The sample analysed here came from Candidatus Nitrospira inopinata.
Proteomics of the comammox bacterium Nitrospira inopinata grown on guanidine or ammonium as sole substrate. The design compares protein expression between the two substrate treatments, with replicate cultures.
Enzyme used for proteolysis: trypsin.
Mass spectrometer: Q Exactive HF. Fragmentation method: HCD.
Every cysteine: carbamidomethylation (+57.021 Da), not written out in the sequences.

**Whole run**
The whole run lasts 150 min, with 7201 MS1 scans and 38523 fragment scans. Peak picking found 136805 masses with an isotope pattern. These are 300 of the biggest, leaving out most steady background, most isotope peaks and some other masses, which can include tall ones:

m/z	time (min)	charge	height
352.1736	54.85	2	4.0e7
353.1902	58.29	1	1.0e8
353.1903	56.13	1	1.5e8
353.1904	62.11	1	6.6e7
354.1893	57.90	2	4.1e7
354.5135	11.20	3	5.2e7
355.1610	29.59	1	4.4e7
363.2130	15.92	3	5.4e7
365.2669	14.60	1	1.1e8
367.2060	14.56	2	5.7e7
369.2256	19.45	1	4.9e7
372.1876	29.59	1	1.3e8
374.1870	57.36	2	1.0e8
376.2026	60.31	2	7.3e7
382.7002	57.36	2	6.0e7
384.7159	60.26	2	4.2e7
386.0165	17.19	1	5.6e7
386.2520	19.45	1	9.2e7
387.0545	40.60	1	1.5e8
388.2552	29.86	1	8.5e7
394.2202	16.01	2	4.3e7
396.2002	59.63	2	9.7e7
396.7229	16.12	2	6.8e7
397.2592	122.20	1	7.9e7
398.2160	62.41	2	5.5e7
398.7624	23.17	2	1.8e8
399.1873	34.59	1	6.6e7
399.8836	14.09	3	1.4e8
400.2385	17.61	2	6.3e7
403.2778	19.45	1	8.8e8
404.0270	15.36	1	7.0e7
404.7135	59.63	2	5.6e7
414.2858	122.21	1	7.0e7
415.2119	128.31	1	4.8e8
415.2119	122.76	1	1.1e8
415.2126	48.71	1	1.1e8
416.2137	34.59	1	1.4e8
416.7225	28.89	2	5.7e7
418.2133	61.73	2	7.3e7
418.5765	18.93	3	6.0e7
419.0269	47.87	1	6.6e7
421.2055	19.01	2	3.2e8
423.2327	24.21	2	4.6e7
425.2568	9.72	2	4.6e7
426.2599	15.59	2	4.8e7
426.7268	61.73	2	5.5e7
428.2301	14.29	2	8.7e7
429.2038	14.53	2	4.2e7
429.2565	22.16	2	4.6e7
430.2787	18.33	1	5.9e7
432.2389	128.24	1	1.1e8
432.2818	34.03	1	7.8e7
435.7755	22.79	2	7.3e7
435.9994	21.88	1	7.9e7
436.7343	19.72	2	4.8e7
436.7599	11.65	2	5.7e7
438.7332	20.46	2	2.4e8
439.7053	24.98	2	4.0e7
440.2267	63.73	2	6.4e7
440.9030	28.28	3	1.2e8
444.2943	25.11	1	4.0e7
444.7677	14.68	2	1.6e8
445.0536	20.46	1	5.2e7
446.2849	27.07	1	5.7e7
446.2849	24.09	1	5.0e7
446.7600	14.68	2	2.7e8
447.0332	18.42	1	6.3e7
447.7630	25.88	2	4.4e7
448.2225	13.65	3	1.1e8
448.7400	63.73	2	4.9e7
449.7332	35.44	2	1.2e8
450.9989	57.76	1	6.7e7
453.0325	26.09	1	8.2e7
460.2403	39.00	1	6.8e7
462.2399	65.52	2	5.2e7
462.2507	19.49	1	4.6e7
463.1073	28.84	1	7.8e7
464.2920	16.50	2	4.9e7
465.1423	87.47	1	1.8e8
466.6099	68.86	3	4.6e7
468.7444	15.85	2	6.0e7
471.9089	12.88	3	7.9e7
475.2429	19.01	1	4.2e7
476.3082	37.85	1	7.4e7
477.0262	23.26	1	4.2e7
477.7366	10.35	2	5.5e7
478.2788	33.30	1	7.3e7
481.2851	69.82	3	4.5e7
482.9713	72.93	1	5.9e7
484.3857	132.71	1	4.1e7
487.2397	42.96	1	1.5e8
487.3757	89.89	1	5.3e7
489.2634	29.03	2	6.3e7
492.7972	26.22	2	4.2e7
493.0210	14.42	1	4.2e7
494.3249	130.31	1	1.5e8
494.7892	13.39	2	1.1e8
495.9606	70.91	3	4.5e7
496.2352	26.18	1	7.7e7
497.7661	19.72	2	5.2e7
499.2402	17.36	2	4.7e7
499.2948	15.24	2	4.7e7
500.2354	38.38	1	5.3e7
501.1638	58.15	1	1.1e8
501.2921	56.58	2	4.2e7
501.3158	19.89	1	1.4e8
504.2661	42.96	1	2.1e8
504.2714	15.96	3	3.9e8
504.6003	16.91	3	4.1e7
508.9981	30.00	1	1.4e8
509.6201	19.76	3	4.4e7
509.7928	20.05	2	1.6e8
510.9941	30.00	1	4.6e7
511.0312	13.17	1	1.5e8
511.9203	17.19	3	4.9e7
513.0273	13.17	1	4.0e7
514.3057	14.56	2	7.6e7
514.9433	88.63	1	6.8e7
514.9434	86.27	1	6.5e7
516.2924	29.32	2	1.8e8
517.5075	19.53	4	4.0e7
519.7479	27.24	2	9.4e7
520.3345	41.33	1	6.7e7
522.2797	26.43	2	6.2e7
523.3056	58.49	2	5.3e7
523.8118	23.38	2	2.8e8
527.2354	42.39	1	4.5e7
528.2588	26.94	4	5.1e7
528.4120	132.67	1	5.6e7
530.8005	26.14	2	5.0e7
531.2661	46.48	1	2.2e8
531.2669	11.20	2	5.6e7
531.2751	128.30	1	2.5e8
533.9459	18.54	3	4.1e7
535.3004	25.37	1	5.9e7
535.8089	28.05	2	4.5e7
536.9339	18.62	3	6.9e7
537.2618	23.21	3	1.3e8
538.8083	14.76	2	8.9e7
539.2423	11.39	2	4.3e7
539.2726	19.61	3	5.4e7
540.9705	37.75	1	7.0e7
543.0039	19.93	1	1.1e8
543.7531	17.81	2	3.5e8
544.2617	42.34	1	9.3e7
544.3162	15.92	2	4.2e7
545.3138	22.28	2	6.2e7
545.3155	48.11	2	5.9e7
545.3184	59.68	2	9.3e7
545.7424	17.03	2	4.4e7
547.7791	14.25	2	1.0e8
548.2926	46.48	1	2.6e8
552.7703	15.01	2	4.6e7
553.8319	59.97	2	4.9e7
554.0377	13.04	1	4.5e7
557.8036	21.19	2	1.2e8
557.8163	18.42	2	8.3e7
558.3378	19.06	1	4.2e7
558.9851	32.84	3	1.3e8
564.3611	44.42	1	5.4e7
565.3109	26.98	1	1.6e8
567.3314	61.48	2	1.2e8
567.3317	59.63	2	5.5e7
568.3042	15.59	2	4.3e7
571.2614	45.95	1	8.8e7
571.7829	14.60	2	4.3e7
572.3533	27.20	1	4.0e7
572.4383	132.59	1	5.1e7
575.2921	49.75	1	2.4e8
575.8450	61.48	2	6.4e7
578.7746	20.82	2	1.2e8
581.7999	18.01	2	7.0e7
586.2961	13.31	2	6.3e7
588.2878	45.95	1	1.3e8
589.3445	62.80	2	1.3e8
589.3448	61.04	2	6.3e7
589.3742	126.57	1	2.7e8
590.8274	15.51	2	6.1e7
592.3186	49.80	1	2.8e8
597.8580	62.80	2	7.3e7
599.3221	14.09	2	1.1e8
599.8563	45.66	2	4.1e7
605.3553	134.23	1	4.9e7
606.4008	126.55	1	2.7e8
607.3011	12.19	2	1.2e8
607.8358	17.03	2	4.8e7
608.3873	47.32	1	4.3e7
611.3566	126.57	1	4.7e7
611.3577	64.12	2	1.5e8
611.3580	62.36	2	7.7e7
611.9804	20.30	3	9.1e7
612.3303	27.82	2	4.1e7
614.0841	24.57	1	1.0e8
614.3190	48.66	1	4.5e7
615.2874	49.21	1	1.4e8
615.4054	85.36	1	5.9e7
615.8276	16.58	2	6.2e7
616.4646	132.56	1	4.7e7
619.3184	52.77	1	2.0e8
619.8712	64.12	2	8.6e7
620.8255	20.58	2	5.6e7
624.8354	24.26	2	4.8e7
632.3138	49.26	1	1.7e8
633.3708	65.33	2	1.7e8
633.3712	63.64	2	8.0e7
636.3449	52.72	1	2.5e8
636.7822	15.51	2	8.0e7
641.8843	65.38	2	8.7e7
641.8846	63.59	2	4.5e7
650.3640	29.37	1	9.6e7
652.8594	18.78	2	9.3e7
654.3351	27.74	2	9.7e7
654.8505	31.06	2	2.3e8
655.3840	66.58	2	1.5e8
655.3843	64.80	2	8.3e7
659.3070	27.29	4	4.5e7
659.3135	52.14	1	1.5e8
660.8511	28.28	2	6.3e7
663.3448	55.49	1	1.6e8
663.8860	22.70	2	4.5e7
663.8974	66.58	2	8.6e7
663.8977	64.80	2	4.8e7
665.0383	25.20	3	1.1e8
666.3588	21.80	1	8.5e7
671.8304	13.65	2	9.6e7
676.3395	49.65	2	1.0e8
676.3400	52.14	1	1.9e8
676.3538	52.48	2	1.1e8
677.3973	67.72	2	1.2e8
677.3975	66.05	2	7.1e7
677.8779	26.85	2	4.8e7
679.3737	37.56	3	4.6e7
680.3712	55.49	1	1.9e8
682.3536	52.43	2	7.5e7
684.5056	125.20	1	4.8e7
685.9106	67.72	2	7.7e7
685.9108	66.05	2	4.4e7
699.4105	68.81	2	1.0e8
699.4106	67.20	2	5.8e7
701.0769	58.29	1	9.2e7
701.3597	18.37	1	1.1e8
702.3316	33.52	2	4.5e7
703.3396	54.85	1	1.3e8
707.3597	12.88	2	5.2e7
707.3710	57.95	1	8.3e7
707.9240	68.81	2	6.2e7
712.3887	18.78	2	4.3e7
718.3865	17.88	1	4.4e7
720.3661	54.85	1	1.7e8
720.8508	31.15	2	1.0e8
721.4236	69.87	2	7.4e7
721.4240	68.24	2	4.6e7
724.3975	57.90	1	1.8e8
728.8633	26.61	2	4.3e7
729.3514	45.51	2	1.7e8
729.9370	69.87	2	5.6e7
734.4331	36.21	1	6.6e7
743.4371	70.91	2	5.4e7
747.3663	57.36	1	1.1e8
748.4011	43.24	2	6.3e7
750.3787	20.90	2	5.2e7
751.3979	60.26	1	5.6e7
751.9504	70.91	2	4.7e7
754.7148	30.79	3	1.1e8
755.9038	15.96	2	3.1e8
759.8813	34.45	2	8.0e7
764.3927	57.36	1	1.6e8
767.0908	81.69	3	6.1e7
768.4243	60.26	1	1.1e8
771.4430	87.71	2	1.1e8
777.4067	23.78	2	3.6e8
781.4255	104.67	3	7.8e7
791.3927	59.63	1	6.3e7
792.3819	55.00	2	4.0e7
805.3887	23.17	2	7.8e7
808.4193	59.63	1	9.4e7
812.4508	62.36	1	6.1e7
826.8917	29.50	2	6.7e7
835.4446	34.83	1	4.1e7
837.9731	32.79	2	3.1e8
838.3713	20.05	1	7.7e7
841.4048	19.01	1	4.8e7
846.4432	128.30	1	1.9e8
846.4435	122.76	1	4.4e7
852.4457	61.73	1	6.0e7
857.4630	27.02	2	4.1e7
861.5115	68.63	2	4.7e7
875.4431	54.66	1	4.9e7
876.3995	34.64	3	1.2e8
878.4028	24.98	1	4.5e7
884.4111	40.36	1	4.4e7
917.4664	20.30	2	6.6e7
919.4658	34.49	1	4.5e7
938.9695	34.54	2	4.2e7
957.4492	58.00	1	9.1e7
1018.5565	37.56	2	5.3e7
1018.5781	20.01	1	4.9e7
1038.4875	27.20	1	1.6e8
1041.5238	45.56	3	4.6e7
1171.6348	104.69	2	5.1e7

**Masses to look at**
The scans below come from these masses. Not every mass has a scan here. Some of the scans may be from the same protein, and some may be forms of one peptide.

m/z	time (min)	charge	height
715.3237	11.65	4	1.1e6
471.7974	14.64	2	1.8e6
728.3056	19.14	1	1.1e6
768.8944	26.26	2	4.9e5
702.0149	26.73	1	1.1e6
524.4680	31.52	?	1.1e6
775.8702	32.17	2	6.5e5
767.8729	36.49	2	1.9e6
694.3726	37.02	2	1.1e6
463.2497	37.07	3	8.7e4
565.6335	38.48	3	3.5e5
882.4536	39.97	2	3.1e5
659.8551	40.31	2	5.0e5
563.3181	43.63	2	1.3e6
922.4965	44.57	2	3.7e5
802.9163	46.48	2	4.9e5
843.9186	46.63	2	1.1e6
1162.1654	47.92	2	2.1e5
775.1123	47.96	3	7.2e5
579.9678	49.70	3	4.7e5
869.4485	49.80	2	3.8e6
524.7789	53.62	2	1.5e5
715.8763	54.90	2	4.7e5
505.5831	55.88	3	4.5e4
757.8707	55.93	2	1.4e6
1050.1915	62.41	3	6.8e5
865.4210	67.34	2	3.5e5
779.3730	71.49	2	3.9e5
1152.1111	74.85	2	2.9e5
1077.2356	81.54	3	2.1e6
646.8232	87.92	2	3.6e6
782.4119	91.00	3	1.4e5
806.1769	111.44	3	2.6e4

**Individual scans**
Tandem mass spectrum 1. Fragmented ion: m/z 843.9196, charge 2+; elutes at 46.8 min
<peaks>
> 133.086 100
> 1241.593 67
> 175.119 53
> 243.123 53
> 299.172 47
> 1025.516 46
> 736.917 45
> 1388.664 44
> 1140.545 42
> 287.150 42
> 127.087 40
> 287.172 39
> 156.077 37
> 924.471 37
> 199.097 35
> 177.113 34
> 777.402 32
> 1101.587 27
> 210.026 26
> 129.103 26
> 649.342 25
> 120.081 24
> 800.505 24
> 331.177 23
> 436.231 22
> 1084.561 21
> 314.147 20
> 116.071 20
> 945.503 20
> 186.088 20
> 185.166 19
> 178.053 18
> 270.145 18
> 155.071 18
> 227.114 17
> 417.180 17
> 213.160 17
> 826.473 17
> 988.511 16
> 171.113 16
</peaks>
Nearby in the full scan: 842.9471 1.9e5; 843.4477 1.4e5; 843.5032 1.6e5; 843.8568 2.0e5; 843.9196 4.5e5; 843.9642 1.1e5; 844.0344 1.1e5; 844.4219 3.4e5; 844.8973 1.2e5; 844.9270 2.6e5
Proposed sequence: IGQFTDTFQNVNFR
How sure: 99%
Labelled peaks: y10 = 1241.593, y1 = 175.119, b3 = 299.172, y8 = 1025.516, y11 = 1388.664, y9 = 1140.545, y7 = 924.471, y6 = 777.402, y5 = 649.342, imm(F) = 120.081, y3 = 436.231, b2 = 171.113

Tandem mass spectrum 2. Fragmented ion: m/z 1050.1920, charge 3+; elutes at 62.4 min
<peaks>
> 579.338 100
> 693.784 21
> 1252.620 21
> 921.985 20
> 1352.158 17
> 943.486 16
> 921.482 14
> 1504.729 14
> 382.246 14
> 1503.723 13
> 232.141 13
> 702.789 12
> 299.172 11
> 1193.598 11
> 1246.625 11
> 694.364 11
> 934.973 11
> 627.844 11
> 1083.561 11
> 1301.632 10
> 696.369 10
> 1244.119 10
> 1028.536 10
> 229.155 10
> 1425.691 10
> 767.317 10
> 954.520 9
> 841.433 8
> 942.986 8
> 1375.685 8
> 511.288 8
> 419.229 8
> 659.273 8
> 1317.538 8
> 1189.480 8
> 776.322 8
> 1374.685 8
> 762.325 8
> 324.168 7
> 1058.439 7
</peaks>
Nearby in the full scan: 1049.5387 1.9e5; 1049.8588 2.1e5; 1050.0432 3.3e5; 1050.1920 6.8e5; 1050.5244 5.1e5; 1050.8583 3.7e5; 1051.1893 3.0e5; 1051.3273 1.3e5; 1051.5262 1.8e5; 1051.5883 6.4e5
Proposed sequence: IGQFTDTFQNVNFRIDGLGDVDSISAYR
How sure: 90%
Labelled peaks: y12 = 1252.620, y24++ = 1352.158, b3 = 299.172, y21++ = 1193.598, y23++ = 1301.632, y6 = 696.369, y22++ = 1244.119, y25++ = 1425.691

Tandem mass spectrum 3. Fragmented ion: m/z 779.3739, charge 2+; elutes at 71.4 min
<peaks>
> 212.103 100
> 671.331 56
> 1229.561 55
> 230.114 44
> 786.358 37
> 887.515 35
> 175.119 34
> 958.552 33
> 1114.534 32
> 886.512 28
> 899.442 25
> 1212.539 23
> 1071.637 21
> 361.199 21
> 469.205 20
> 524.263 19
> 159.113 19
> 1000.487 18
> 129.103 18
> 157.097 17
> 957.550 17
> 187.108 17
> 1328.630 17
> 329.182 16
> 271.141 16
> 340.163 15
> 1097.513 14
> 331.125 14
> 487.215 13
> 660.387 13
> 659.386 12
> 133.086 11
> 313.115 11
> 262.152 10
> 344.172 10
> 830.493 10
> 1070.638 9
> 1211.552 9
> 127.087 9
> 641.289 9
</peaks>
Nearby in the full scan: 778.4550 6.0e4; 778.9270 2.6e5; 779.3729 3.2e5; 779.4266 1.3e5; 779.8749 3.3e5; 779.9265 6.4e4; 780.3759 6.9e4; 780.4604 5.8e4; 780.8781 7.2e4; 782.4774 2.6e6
Proposed sequence: [Carbamyl]-SVVDNTLDFYWR
How sure: 90%
Labelled peaks: b2-H2O = 212.103, y4 = 671.331, y9 = 1229.561, b2 = 230.114, y5 = 786.358, y1 = 175.119, y8 = 1114.534, y6 = 899.442, y9-NH3 = 1212.539, y2 = 361.199, y3 = 524.263, y7 = 1000.487, y10 = 1328.630, b3 = 329.182, y8-NH3 = 1097.513, int DNT = 331.125, int DNT-H2O = 313.115, y2-NH3 = 344.172, y9-H2O = 1211.552, b6-H2O = 641.289

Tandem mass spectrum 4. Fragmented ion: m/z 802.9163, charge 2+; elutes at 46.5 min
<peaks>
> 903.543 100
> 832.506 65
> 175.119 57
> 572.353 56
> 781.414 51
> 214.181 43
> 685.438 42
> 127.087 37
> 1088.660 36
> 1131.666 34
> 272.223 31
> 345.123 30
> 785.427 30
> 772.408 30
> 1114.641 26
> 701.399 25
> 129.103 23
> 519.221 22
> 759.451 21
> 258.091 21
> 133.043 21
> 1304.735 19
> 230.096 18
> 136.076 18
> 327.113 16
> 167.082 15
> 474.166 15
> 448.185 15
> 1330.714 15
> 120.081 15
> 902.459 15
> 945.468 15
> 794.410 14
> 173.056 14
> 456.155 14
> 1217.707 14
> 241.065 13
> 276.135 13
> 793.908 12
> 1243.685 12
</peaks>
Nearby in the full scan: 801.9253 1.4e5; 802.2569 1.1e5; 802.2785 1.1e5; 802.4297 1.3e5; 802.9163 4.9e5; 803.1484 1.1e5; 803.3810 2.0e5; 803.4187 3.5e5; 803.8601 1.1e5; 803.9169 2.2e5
Proposed sequence: CPSEGK[Carbamyl]AFLGQLVR
How sure: 90%
Labelled peaks: y8 = 903.543, y7 = 832.506, y1 = 175.119, y5 = 572.353, y6 = 685.438, y10 = 1131.666, b3 = 345.123, y10-NH3 = 1114.641, b2 = 258.091, a1 = 133.043, a2 = 230.096, b3-H2O = 327.113, b4 = 474.166, y12-NH3 = 1330.714, imm(F) = 120.081, precursor-NH3++ = 794.410, b4-H2O = 456.155, precursor-H2O++ = 793.908, y11-NH3 = 1243.685

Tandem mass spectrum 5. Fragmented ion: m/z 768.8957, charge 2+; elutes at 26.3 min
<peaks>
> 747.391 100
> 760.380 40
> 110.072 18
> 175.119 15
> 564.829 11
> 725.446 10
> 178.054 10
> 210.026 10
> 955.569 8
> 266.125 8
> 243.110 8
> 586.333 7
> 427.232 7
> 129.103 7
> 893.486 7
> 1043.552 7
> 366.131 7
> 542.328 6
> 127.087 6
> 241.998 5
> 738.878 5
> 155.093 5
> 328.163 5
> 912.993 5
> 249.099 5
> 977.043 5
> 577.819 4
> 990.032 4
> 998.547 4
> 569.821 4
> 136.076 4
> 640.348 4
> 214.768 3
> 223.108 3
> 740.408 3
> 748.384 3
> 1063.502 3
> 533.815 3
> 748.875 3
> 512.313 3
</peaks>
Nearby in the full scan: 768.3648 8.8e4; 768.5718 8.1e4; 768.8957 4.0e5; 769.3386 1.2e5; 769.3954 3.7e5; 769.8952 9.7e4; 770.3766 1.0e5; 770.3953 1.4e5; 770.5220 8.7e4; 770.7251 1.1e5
Proposed sequence: SYDILREGEAK[Carbamyl]GR
How sure: 35%
Alternatives: something else (prob. 65%)
Labelled peaks: precursor-NH3++ = 760.380, y1 = 175.119, y10++ = 586.333, b3 = 366.131, y10-NH3++ = 577.819, imm(Y) = 136.076, a2 = 223.108, b9 = 1063.502

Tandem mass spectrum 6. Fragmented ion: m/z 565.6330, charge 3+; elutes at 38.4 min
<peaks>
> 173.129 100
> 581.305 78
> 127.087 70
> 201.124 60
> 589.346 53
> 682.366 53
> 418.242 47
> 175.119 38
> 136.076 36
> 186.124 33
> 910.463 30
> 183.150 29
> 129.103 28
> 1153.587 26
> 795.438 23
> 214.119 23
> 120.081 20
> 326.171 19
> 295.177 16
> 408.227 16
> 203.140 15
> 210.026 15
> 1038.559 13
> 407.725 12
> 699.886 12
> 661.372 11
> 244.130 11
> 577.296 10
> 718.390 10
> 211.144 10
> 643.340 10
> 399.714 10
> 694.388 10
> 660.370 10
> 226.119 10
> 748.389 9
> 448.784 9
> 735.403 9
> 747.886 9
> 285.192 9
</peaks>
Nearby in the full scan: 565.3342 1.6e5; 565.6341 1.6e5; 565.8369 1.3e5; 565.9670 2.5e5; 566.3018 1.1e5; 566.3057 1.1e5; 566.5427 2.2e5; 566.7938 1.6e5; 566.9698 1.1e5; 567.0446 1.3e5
Proposed sequence: SLMPLDKDTIYGSVR
How sure: 99%
Labelled peaks: a2 = 173.129, y5 = 581.305, b2 = 201.124, y12++ = 682.366, y4 = 418.242, y1 = 175.119, imm(Y) = 136.076, y8 = 910.463, int PL-CO = 183.150, y10 = 1153.587, y7 = 795.438, int PLD = 326.171, y9 = 1038.559, int DK = 244.130, y10++ = 577.296, int PL = 211.144, y6 = 694.388, y13++ iso1 = 748.389, y13++ = 747.886

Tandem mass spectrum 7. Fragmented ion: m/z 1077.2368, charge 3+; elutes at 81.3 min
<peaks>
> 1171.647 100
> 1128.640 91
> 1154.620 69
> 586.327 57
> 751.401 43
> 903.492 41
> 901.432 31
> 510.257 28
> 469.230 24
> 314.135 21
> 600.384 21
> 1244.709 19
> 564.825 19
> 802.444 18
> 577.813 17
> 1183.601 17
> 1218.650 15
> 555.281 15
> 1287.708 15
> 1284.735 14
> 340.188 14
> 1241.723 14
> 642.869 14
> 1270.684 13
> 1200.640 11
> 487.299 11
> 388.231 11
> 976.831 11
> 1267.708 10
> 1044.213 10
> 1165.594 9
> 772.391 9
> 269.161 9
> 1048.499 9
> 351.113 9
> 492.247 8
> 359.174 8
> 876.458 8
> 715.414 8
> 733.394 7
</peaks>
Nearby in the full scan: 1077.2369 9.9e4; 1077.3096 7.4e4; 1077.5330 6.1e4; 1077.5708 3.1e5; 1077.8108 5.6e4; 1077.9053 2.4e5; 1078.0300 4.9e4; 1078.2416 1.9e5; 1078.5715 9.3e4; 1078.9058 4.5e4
Proposed sequence: VAAPDTPVPFSTPLEEFFLPK[Carbamyl]TSDIVAAAR
How sure: 40%
Alternatives: something else (prob. 60%)
Labelled peaks: y11 = 1171.647, y11-NH3 = 1154.620, y11++ = 586.327, b8 = 751.401, y9 = 903.492, int PDTPV = 510.257, int PLEE = 469.230, int PDT = 314.135, y6 = 600.384, y8 = 802.444, y11-NH3++ = 577.813, b12 = 1183.601, b6 = 555.281, y12 = 1284.735, int PLE = 340.188, y12++ = 642.869, y5 = 487.299, y4 = 388.231, y12-NH3 = 1267.708, y29+++ = 1044.213, b12-H2O = 1165.594, int PK[Carbamyl] = 269.161, y7 = 715.414, b8-H2O = 733.394

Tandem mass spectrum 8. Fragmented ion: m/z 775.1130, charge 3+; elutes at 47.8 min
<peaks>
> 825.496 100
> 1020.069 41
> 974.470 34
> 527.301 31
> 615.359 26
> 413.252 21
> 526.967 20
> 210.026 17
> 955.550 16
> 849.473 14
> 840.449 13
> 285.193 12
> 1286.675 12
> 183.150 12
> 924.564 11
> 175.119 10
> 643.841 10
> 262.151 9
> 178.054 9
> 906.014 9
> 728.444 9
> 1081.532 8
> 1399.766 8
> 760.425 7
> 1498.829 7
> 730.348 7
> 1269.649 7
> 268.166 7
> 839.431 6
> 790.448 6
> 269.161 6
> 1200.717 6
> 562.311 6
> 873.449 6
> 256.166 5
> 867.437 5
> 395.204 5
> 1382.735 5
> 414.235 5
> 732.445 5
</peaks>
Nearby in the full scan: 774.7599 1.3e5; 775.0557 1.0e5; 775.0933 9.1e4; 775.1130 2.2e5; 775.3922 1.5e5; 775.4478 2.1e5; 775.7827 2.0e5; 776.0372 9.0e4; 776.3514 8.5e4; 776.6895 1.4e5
Proposed sequence: IK[Carbamyl]EVLPREDYIVPIGQAAIR
How sure: 45%
Alternatives: [Carbamyl]-IKEVLPREDYIVPIGQAAIR (prob. 40%); something else (prob. 15%)
Labelled peaks, assuming the first: y8 = 825.496, y18++ = 1020.069, y6 = 615.359, y8++ = 413.252, y17++ = 955.550, y15++ = 849.473, b2 = 285.193, b10 = 1286.675, y9 = 924.564, y1 = 175.119, b10++ = 643.841, y16++ = 906.014, y7 = 728.444, b11 = 1399.766, b12 = 1498.829, b10-NH3 = 1269.649, b2-NH3 = 268.166, y11 = 1200.717, b9++ = 562.311, int AAI = 256.166, b11-NH3 = 1382.735, b3 = 414.235

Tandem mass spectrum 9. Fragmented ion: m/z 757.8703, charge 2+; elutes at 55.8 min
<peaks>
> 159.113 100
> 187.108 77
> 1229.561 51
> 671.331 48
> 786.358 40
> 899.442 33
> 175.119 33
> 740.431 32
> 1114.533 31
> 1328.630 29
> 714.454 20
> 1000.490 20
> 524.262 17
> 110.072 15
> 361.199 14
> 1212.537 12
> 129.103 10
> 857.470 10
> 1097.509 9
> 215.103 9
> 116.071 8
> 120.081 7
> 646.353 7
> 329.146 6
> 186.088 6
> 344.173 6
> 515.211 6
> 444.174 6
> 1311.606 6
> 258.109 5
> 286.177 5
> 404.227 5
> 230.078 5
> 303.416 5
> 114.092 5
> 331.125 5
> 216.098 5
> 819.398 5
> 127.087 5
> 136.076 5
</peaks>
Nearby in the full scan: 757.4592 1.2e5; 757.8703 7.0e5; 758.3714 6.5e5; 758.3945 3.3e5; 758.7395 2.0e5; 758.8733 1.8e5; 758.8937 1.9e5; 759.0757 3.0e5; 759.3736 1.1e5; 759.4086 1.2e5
Against scan 3, this peptide measures about 43.01 Da lighter. Recurring here: scan 3's y3, y4, y5, y6, y7, y8, y9 and y10. Shifted by that mass: scan 3's b2 to 187.108, b3 to 286.177.
Proposed sequence: SVVDNTLDFYWR
How sure: 99%
Labelled peaks: a2 = 159.113, b2 = 187.108, y9 = 1229.561, y4 = 671.331, y5 = 786.358, y6 = 899.442, y1 = 175.119, y8 = 1114.533, y10 = 1328.630, y7 = 1000.490, y3 = 524.262, y2 = 361.199, y9-NH3 = 1212.537, y8-NH3 = 1097.509, int VD = 215.103, imm(F) = 120.081, int VDN = 329.146, y2-NH3 = 344.173, y10-NH3 = 1311.606, b3 = 286.177, int DN = 230.078, int DNT = 331.125, int NT = 216.098, imm(Y) = 136.076

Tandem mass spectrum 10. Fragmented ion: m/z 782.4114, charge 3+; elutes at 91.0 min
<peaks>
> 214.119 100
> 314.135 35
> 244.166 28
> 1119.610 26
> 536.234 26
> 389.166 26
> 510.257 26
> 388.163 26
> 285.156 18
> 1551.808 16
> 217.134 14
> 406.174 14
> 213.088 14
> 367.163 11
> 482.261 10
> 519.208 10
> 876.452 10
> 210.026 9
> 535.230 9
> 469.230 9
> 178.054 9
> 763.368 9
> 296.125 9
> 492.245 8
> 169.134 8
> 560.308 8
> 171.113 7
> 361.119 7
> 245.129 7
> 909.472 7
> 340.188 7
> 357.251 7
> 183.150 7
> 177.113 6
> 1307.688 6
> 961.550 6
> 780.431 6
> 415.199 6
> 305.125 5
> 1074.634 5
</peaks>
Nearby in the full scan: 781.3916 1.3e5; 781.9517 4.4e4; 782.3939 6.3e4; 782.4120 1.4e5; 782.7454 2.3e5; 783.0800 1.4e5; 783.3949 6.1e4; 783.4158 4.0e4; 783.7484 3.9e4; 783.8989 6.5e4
Proposed sequence: [Carbamyl]-VAAPDTPVPFSTPLEEFFLPK
How sure: 40%
Alternatives: something else (prob. 60%)
Labelled peaks: b2 = 214.119, int PDT = 314.135, y2 = 244.166, y9 = 1119.610, int PDTPV = 510.257, b3 = 285.156, y13 = 1551.808, int PLEE = 469.230, int PLEEFF = 763.368, int PDT-H2O = 296.125, y9++ = 560.308, y7 = 909.472, int PLE = 340.188, y3 = 357.251, y11 = 1307.688, y6 = 780.431

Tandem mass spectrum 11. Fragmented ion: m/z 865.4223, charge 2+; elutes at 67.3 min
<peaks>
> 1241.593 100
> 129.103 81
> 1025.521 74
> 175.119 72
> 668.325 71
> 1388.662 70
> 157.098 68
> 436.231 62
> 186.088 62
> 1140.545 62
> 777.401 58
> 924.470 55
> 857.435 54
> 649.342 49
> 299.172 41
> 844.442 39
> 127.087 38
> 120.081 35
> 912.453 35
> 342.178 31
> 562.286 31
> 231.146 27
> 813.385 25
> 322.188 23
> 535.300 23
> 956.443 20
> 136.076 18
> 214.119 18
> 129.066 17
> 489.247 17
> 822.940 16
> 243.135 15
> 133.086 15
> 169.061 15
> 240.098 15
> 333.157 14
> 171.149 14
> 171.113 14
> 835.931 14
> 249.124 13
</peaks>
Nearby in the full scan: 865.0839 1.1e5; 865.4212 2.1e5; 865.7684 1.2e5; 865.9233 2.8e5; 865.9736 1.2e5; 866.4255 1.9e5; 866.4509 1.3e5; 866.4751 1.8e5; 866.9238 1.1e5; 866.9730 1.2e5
Relative to scan 1, this peptide measures about 43.01 Da heavier. Shared peaks include scan 1's y3, y5, y6, y7, y8, y9, y10 and y11. Shifted by that mass: that scan's b2 to 214.119, b3 to 342.178.
Proposed sequence: [Carbamyl]-IGQFTDTFQNVNFR
How sure: 85%
Alternatives: something else (prob. 15%)
Labelled peaks: y10 = 1241.593, a1 = 129.103, y8 = 1025.521, y1 = 175.119, y11 = 1388.662, b1 = 157.098, y3 = 436.231, int GQ = 186.088, y9 = 1140.545, y6 = 777.401, y7 = 924.470, y5 = 649.342, imm(F) = 120.081, b3 = 342.178, y2 = 322.188, y4 = 535.300, b2 = 214.119, b4 = 489.247, int GQF = 333.157, int FT = 249.124

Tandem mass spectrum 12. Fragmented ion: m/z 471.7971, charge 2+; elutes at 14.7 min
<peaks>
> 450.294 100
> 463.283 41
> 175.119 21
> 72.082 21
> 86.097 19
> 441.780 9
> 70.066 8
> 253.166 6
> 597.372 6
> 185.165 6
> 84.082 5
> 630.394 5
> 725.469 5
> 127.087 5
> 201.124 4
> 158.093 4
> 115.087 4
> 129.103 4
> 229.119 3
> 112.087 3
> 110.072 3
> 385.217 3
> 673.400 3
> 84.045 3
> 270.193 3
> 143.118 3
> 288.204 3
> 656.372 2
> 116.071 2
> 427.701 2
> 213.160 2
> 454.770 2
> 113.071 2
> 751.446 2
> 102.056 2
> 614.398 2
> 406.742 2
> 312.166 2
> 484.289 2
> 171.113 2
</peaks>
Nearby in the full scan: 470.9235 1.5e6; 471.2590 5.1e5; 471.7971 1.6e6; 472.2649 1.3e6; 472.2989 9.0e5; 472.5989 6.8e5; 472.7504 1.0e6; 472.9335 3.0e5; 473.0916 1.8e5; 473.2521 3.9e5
Proposed sequence: LRDVLK[Carbamyl]R
How sure: 90%
Labelled peaks: precursor-NH3++ = 463.283, y1 = 175.119, imm(V) = 72.082, imm(L/I) = 86.097, b2-NH3 = 253.166, b5 = 597.372, int VL-CO = 185.165, y1-NH3 = 158.093, imm(R-NH3) = 112.087, b3 = 385.217, y5 = 673.400, b2 = 270.193, y5-NH3 = 656.372, int VL = 213.160, b6-NH3 = 751.446, y6-NH3++ = 406.742, b4 = 484.289

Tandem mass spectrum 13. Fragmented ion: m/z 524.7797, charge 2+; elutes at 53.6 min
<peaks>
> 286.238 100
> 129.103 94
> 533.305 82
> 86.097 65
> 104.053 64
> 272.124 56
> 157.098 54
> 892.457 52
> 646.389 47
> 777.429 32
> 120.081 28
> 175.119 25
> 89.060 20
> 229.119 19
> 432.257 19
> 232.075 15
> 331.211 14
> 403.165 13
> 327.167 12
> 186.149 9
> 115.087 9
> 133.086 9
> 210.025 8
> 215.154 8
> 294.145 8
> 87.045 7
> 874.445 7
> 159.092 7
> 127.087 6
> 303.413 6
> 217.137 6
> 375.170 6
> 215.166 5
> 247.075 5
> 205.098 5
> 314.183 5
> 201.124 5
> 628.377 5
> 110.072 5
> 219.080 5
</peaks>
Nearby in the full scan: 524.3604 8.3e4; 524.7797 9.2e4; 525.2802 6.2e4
Proposed sequence: [Carbamyl]-IDMLTTGVR
How sure: 90%
Labelled peaks: a1 = 129.103, y5 = 533.305, imm(L/I) = 86.097, imm(M) = 104.053, b2 = 272.124, b1 = 157.098, y8 = 892.457, y6 = 646.389, y7 = 777.429, y1 = 175.119, y4 = 432.257, y3 = 331.211, b3 = 403.165, a3 = 375.170, int DM = 247.075, y3-NH3 = 314.183, y6-H2O = 628.377, int DM-CO = 219.080

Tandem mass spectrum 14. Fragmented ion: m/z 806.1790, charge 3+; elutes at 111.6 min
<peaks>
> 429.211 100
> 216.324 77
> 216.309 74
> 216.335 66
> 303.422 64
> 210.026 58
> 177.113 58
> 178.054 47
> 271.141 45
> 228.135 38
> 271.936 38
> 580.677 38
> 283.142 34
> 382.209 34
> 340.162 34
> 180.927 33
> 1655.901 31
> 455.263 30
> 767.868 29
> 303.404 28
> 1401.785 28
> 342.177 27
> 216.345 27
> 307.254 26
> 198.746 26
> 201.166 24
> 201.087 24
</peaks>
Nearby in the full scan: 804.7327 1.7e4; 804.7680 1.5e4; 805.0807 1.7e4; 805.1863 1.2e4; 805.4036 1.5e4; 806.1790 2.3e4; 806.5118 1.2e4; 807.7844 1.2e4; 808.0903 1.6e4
Proposed sequence: unknown

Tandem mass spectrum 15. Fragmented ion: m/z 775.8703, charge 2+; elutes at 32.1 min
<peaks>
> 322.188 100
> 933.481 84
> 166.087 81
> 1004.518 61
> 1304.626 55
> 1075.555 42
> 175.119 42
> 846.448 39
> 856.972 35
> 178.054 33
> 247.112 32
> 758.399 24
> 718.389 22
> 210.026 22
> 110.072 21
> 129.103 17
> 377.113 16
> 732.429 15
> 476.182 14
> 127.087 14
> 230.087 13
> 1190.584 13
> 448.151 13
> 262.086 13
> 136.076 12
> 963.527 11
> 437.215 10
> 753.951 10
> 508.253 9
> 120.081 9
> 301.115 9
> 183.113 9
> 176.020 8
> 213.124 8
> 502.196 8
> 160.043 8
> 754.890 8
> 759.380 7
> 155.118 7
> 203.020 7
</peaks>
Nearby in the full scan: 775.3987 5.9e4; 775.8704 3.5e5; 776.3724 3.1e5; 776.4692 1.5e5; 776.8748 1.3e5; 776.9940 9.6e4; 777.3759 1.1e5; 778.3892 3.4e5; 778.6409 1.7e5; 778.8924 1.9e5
Proposed sequence: VM[Oxidation]NDAASAGPIADFR
How sure: 99%
Labelled peaks: y2 = 322.188, y9 = 933.481, y10 = 1004.518, y13 = 1304.626, y11 = 1075.555, y1 = 175.119, y8 = 846.448, b2 = 247.112, y6 = 718.389, int M[Oxidation]ND = 377.113, b4 = 476.182, y12 = 1190.584, int M[Oxidation]NDA = 448.151, int M[Oxidation]N = 262.086, y3 = 437.215, y4 = 508.253, imm(F) = 120.081, int NDA = 301.115, b2-CH4SO = 183.113

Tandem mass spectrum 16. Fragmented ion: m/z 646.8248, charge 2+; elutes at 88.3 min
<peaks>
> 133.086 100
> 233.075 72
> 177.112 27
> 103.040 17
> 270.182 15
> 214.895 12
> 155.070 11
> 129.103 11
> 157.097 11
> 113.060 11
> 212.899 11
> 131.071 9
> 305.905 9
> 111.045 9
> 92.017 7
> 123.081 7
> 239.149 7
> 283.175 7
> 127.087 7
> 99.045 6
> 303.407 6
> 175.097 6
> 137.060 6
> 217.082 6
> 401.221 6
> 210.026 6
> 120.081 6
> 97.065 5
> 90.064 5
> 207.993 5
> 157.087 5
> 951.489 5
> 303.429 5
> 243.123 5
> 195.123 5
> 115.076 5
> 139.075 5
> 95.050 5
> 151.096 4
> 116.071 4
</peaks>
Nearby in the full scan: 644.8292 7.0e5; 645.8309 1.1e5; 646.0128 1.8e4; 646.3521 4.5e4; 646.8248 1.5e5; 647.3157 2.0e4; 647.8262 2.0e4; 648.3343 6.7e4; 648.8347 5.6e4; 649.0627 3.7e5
Proposed sequence: not identified

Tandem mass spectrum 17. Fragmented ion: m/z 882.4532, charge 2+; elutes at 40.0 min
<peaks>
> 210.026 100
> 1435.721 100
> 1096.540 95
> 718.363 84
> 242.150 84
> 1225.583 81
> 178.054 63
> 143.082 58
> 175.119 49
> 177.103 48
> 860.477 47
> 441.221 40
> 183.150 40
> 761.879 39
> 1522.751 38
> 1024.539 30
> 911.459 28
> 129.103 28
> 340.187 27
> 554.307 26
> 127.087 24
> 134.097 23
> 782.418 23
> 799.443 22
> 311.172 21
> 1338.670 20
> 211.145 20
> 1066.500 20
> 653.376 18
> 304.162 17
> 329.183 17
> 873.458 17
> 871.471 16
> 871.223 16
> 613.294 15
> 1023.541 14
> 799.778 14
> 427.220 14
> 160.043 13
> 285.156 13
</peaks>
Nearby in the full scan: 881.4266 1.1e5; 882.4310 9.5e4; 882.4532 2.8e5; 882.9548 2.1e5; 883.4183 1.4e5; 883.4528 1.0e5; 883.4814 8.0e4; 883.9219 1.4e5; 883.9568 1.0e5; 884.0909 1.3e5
Proposed sequence: [Carbamyl]-VVSPIEGQEEVIHER
How sure: 90%
Labelled peaks: y12 = 1435.721, y9 = 1096.540, y12++ = 718.363, b2 = 242.150, y10 = 1225.583, b1 = 143.082, y1 = 175.119, y3 = 441.221, int PI-CO = 183.150, y13++ = 761.879, y13 = 1522.751, y7 = 911.459, int PIE = 340.187, y4 = 554.307, y6 = 782.418, b3-H2O = 311.172, y11 = 1338.670, int PI = 211.145, y5 = 653.376, y2 = 304.162, b3 = 329.183, y10++ = 613.294, int SPIE = 427.220

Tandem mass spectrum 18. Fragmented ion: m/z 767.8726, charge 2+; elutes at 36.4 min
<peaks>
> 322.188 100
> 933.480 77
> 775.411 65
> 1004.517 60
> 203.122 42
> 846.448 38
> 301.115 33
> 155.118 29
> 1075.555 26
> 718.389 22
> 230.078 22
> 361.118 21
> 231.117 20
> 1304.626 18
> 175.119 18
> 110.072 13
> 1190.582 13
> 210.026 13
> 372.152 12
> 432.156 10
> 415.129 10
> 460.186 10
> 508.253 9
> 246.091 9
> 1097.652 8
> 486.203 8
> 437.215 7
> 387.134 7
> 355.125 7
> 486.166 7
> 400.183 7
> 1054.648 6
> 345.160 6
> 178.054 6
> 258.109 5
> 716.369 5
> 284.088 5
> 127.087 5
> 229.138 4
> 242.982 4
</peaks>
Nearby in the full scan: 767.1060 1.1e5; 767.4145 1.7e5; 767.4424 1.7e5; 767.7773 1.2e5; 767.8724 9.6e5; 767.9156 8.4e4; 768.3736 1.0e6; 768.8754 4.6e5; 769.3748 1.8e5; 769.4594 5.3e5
Compared with scan 15, the neutral mass is about 16.00 Da lighter. Shared peaks include that scan's y4, y6, y8, y9, y10, y11, y12 and y13. Shifted by that mass: scan 15's b2 to 231.117, b4 to 460.186.
Proposed sequence: VMNDAASAGPIADFR
How sure: 99%
Labelled peaks: y2 = 322.188, y9 = 933.480, y7 = 775.411, y10 = 1004.517, a2 = 203.122, y8 = 846.448, int NDA = 301.115, y11 = 1075.555, y6 = 718.389, int ND = 230.078, int MND = 361.118, b2 = 231.117, y13 = 1304.626, y1 = 175.119, y12 = 1190.582, int NDAA = 372.152, int MNDA = 432.156, b4 = 460.186, y4 = 508.253, int MN = 246.091, y3 = 437.215, b3 = 345.160, int DAA = 258.109

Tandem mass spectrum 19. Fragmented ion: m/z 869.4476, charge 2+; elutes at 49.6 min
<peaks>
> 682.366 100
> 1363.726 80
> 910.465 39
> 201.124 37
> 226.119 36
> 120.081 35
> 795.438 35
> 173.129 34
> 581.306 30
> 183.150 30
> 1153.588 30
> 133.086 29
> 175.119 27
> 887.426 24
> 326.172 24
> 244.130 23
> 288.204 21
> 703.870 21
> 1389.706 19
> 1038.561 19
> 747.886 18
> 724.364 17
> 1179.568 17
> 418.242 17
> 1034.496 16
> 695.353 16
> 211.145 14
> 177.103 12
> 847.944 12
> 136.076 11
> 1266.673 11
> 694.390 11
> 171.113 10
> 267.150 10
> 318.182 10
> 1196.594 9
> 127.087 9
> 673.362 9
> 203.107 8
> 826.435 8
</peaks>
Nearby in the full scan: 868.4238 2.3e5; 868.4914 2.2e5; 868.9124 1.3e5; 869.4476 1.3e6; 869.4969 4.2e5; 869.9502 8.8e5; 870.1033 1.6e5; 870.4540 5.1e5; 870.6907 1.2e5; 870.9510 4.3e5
Relative to scan 6, the neutral mass is about 43.00 Da heavier. The peaks in common include that scan's y5, y6, y7, y8, y9, y10, y12++ and y13++. Moved by the same mass: scan 6's b2 to 244.130.
Proposed sequence: [Carbamyl]-SLMPLDKDTIYGSVR
How sure: 85%
Alternatives: something else (prob. 15%)
Labelled peaks: y12++ = 682.366, y12 = 1363.726, y8 = 910.465, b2-H2O = 226.119, y7 = 795.438, y5 = 581.306, int PL-CO = 183.150, y10 = 1153.588, y1 = 175.119, int PLD = 326.172, b2 = 244.130, y9 = 1038.561, y13++ = 747.886, y4 = 418.242, int PL = 211.145, imm(Y) = 136.076, y11 = 1266.673, y6 = 694.390, y12-H2O++ = 673.362

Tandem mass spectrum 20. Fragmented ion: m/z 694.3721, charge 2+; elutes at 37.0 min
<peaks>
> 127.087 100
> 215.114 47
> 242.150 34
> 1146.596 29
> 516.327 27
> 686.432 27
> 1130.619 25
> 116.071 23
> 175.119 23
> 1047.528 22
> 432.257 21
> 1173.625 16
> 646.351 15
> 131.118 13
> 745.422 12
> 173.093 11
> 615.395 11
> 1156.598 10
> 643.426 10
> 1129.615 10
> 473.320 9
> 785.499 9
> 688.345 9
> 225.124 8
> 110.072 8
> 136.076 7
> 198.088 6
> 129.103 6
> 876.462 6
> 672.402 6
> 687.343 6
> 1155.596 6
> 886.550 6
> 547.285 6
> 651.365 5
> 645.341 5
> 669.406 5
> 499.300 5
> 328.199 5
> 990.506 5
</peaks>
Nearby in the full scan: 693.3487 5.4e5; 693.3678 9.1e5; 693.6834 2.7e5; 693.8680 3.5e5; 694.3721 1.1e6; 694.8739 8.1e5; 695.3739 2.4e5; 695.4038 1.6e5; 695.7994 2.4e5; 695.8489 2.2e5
Proposed sequence: IQVGNMVVDGTVR
How sure: 99%
Labelled peaks: b2 = 242.150, y11 = 1146.596, y1 = 175.119, y10 = 1047.528, y4 = 432.257, y6 = 646.351, y7 = 745.422, b2-NH3 = 225.124, y8 = 876.462, y5 = 547.285, y9 = 990.506

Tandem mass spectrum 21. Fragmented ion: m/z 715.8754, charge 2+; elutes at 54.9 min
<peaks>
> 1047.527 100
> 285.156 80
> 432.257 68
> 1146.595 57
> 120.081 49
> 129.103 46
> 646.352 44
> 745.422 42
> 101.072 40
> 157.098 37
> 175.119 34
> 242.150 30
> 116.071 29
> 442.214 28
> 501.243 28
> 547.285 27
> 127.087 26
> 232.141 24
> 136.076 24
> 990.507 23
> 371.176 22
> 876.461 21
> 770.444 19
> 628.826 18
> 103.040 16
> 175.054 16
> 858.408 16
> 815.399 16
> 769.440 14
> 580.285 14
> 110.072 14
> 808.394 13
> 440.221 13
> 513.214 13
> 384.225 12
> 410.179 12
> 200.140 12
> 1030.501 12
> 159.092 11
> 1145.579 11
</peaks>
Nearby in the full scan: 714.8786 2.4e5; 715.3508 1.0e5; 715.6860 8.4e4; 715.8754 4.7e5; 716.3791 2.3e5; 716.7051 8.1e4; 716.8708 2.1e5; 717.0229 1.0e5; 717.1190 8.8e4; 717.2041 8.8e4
Compared with scan 20, the neutral mass is about 43.01 Da heavier. The peaks in common include scan 20's y4, y5, y6, y7, y8, y9, y10 and y11. Shifted by that mass: that scan's b2 to 285.156.
Proposed sequence: [Carbamyl]-IQVGNMVVDGTVR
How sure: 90%
Labelled peaks: y10 = 1047.527, b2 = 285.156, y4 = 432.257, y11 = 1146.595, a1 = 129.103, y6 = 646.352, y7 = 745.422, imm(Q) = 101.072, b1 = 157.098, y1 = 175.119, y5 = 547.285, y9 = 990.507, y8 = 876.461, y12-H2O++ = 628.826, b3 = 384.225, y10-NH3 = 1030.501

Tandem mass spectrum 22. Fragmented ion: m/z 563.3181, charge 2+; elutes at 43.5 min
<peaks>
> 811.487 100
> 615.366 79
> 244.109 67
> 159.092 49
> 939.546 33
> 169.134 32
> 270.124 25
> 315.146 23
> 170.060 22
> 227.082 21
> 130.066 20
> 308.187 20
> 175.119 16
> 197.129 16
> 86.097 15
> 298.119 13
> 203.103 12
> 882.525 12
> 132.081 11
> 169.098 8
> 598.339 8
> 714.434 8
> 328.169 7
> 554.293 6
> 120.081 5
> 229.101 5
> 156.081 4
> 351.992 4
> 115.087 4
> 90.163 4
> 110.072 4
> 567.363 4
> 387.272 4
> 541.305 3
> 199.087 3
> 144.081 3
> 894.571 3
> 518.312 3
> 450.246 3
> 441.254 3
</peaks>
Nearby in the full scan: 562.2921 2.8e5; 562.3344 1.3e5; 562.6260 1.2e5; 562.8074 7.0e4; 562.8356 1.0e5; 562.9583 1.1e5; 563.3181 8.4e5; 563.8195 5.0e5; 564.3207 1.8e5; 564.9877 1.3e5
Proposed sequence: WGAPVPMVIR
How sure: 99%
Labelled peaks: y7 = 811.487, y5 = 615.366, b2 = 244.109, imm(W) = 159.092, y9 = 939.546, int PV-CO = 169.134, b3 = 315.146, y5++ = 308.187, y1 = 175.119, int PV = 197.129, imm(L/I) = 86.097, y8 = 882.525, int AP = 169.098, y5-NH3 = 598.339, y6 = 714.434, int VPM = 328.169, int PM = 229.101, y3 = 387.272, y4 = 518.312, int PMVI = 441.254

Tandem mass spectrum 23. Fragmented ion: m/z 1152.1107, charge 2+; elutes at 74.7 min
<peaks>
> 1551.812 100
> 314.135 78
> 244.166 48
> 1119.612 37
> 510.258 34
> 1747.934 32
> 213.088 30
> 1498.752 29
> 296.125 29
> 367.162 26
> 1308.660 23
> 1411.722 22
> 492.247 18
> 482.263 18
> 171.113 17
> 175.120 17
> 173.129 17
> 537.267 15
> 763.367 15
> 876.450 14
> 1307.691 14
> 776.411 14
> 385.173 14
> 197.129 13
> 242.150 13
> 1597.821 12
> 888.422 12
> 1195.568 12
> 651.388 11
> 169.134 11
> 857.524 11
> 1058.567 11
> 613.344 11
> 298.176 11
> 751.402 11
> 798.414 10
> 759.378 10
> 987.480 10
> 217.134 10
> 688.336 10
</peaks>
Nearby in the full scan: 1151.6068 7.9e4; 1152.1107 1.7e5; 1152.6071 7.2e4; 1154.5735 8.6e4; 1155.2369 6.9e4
Proposed sequence: VAAPDTPVPFSTPLEEFFLPK at M+1
How sure: 90%
Labelled peaks: y13 = 1551.812, int PDT = 314.135, y2 = 244.166, y9 = 1119.612, int PDTPV = 510.258, y15 = 1747.934, int PDT-H2O = 296.125, b2 = 171.113, b6-H2O = 537.267, int PLEEFF = 763.367, y11 = 1307.691, y13++ = 776.411, int APDT = 385.173, b3 = 242.150, y5 = 651.388, int TPV = 298.176, b8 = 751.402

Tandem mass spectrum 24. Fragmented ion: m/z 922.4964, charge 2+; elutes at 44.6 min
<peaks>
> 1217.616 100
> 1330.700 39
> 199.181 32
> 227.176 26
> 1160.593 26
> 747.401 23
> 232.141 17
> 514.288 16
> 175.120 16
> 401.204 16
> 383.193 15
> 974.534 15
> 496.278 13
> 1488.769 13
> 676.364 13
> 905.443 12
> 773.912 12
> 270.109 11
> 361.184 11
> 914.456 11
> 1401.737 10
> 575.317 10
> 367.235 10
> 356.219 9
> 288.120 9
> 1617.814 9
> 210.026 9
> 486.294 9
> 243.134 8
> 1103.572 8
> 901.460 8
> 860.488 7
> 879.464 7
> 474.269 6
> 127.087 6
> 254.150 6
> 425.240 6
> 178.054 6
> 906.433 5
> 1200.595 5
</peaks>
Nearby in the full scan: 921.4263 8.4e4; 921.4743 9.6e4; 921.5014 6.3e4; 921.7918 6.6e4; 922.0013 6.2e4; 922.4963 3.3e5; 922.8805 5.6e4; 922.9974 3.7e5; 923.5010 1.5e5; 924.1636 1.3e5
Proposed sequence: IIESAIGGENIATTIEGR
How sure: 99%
Labelled peaks: y12 = 1217.616, y13 = 1330.700, a2 = 199.181, b2 = 227.176, y11 = 1160.593, y7 = 747.401, y2 = 232.141, b5 = 514.288, y1 = 175.120, int IESA = 401.204, y9 = 974.534, b5-H2O = 496.278, y15 = 1488.769, y6 = 676.364, int ESA-H2O = 270.109, y3 = 361.184, y14 = 1401.737, y5 = 575.317, b3 = 356.219, int ESA = 288.120, y16 = 1617.814, a5 = 486.294, int IE = 243.134, y10 = 1103.572, y8 = 860.488, y4 = 474.269, b4-H2O = 425.240, y12-NH3 = 1200.595

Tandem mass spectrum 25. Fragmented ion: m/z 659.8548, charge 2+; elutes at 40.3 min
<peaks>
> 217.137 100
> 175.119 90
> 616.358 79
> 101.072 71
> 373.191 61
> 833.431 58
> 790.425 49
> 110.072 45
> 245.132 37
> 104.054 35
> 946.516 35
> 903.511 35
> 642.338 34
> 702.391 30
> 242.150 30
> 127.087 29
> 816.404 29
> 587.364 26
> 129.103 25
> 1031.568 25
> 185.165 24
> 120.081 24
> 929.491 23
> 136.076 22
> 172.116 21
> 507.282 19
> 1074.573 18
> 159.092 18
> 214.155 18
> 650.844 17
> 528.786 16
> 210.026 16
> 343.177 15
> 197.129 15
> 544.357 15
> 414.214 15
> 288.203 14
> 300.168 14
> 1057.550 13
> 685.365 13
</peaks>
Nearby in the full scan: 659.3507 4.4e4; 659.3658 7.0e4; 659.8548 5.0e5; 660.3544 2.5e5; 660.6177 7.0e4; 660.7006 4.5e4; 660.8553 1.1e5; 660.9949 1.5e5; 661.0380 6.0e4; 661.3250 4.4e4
Proposed sequence: MLQIMDQK[Carbamyl]LR
How sure: 85%
Alternatives: something else (prob. 15%)
Labelled peaks: a2 = 217.137, y1 = 175.119, imm(Q) = 101.072, b3 = 373.191, y6 = 833.431, b2 = 245.132, imm(M) = 104.054, y7 = 946.516, y5 = 702.391, int LQ = 242.150, y6-NH3 = 816.404, y4 = 587.364, y7-NH3 = 929.491, y8 = 1074.573, int LQ-CO = 214.155, precursor-H2O++ = 650.844, y8-H2O++ = 528.786, y2 = 288.203, int QK[Carbamyl] = 300.168, y8-NH3 = 1057.550, y5-NH3 = 685.365

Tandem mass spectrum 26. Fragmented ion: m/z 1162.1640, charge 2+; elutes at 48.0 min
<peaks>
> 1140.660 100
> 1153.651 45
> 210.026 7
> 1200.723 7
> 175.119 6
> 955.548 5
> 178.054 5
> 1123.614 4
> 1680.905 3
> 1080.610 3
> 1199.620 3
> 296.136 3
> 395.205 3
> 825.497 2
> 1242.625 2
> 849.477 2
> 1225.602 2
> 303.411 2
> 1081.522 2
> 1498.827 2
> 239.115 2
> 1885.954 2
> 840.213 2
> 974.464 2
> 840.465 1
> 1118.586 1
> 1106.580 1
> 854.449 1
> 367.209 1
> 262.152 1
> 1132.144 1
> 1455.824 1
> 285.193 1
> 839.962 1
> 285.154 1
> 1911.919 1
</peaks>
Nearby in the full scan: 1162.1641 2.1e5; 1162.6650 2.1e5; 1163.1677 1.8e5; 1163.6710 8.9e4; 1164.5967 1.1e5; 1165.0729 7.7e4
Proposed sequence: [Carbamyl]-IKEVLPREDYIVPIGQAAIR
How sure: 20%
Alternatives: IK[Carbamyl]EVLPREDYIVPIGQAAIR (prob. 15%); something else (prob. 65%)
Labelled peaks, assuming the first: precursor-NH3++ = 1153.651, y11 = 1200.723, y1 = 175.119, y17++ = 955.548, b9 = 1123.614, y15-NH3 = 1680.905, y8 = 825.497, y15++ = 849.477, b12 = 1498.827, y15-H2O++ = 840.465, b9-NH3 = 1106.580, b2 = 285.193

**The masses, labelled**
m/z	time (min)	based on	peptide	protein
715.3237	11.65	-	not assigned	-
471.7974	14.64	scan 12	LRDVLK[Carbamyl]R	atpH
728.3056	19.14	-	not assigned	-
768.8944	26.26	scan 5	SYDILREGEAK[Carbamyl]GR (only a guess)	Uncharacterized protein (A0A0S4KNR9), if the peptide is right
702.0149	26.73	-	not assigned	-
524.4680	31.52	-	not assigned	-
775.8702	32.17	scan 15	VM[Oxidation]NDAASAGPIADFR	PEP-CTERM protein-sorting domain-containing protein (A0A0S4KVL6)
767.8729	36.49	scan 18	VMNDAASAGPIADFR	PEP-CTERM protein-sorting domain-containing protein (A0A0S4KVL6)
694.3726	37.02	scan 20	IQVGNMVVDGTVR	atpH
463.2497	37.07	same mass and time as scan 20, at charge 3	IQVGNMVVDGTVR	atpH
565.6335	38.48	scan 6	SLMPLDKDTIYGSVR	Putative Pyruvate dehydrogenase E1 component, subunit beta (A0A0S4KN95)
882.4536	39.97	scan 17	[Carbamyl]-VVSPIEGQEEVIHER	Uncharacterized protein (A0A0S4KNR9)
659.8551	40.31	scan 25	MLQIMDQK[Carbamyl]LR	cusA
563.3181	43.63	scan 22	WGAPVPMVIR	Putative Pyruvate dehydrogenase E1 component, subunit beta (A0A0S4KN95)
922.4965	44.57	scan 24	IIESAIGGENIATTIEGR	cusA
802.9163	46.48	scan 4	CPSEGK[Carbamyl]AFLGQLVR	atpH
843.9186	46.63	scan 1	IGQFTDTFQNVNFR	PEP-CTERM protein-sorting domain-containing protein (A0A0S4KVL6)
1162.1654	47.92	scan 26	[Carbamyl]-IKEVLPREDYIVPIGQAAIR (only a guess)	Putative Pyruvate dehydrogenase E1 component, subunit beta (A0A0S4KN95), if the peptide is right
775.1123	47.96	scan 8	IK[Carbamyl]EVLPREDYIVPIGQAAIR (site uncertain)	Putative Pyruvate dehydrogenase E1 component, subunit beta (A0A0S4KN95)
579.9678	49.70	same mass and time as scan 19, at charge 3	[Carbamyl]-SLMPLDKDTIYGSVR	Putative Pyruvate dehydrogenase E1 component, subunit beta (A0A0S4KN95)
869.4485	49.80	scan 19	[Carbamyl]-SLMPLDKDTIYGSVR	Putative Pyruvate dehydrogenase E1 component, subunit beta (A0A0S4KN95)
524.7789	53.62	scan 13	[Carbamyl]-IDMLTTGVR	cusA
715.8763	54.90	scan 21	[Carbamyl]-IQVGNMVVDGTVR	atpH
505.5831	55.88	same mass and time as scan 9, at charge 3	SVVDNTLDFYWR	PEP-CTERM protein-sorting domain-containing protein (A0A0S4KVL6)
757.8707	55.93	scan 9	SVVDNTLDFYWR	PEP-CTERM protein-sorting domain-containing protein (A0A0S4KVL6)
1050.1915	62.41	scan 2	IGQFTDTFQNVNFRIDGLGDVDSISAYR	PEP-CTERM protein-sorting domain-containing protein (A0A0S4KVL6)
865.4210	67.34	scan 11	[Carbamyl]-IGQFTDTFQNVNFR	PEP-CTERM protein-sorting domain-containing protein (A0A0S4KVL6)
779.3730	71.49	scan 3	[Carbamyl]-SVVDNTLDFYWR	PEP-CTERM protein-sorting domain-containing protein (A0A0S4KVL6)
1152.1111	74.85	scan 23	VAAPDTPVPFSTPLEEFFLPK at M+1	Putative Pyruvate dehydrogenase E1 component, subunit beta (A0A0S4KN95)
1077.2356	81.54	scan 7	VAAPDTPVPFSTPLEEFFLPK[Carbamyl]TSDIVAAAR (only a guess)	Putative Pyruvate dehydrogenase E1 component, subunit beta (A0A0S4KN95), if the peptide is right
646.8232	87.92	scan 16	not assigned	-
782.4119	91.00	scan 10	[Carbamyl]-VAAPDTPVPFSTPLEEFFLPK (only a guess)	Putative Pyruvate dehydrogenase E1 component, subunit beta (A0A0S4KN95), if the peptide is right
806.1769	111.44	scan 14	not assigned	-

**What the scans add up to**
- Scans 1, 2, 3, 9, 11, 15 and 18: 4 peptides of PEP-CTERM protein-sorting domain-containing protein (NITINOP_3193, A0A0S4KVL6, Candidatus Nitrospira). These scans cover residues 84-138 of its 226 residues.
- Scans 4, 12, 20 and 21: 3 peptides of ATP synthase subunit delta (atpH, A0A0S4KS56, Candidatus Nitrospira). These scans cover residues 70-83, 130-136 and 154-166 of its 179 residues.
- Scans 6, 8, 19, 22 and 23: 4 peptides of Putative Pyruvate dehydrogenase E1 component, subunit beta (NITINOP_0948, A0A0S4KN95, Candidatus Nitrospira). These scans cover residues 111-120, 184-203, 242-256 and 296-316 of its 330 residues. Scans 7, 10 and 26 may belong here too.
- Scans 13, 24 and 25: 3 peptides of Copper/silver efflux system, membrane component (cusA, A0A0S4KXN4, Candidatus Nitrospira). These scans cover residues 583-592, 665-673 and 741-758 of its 1055 residues.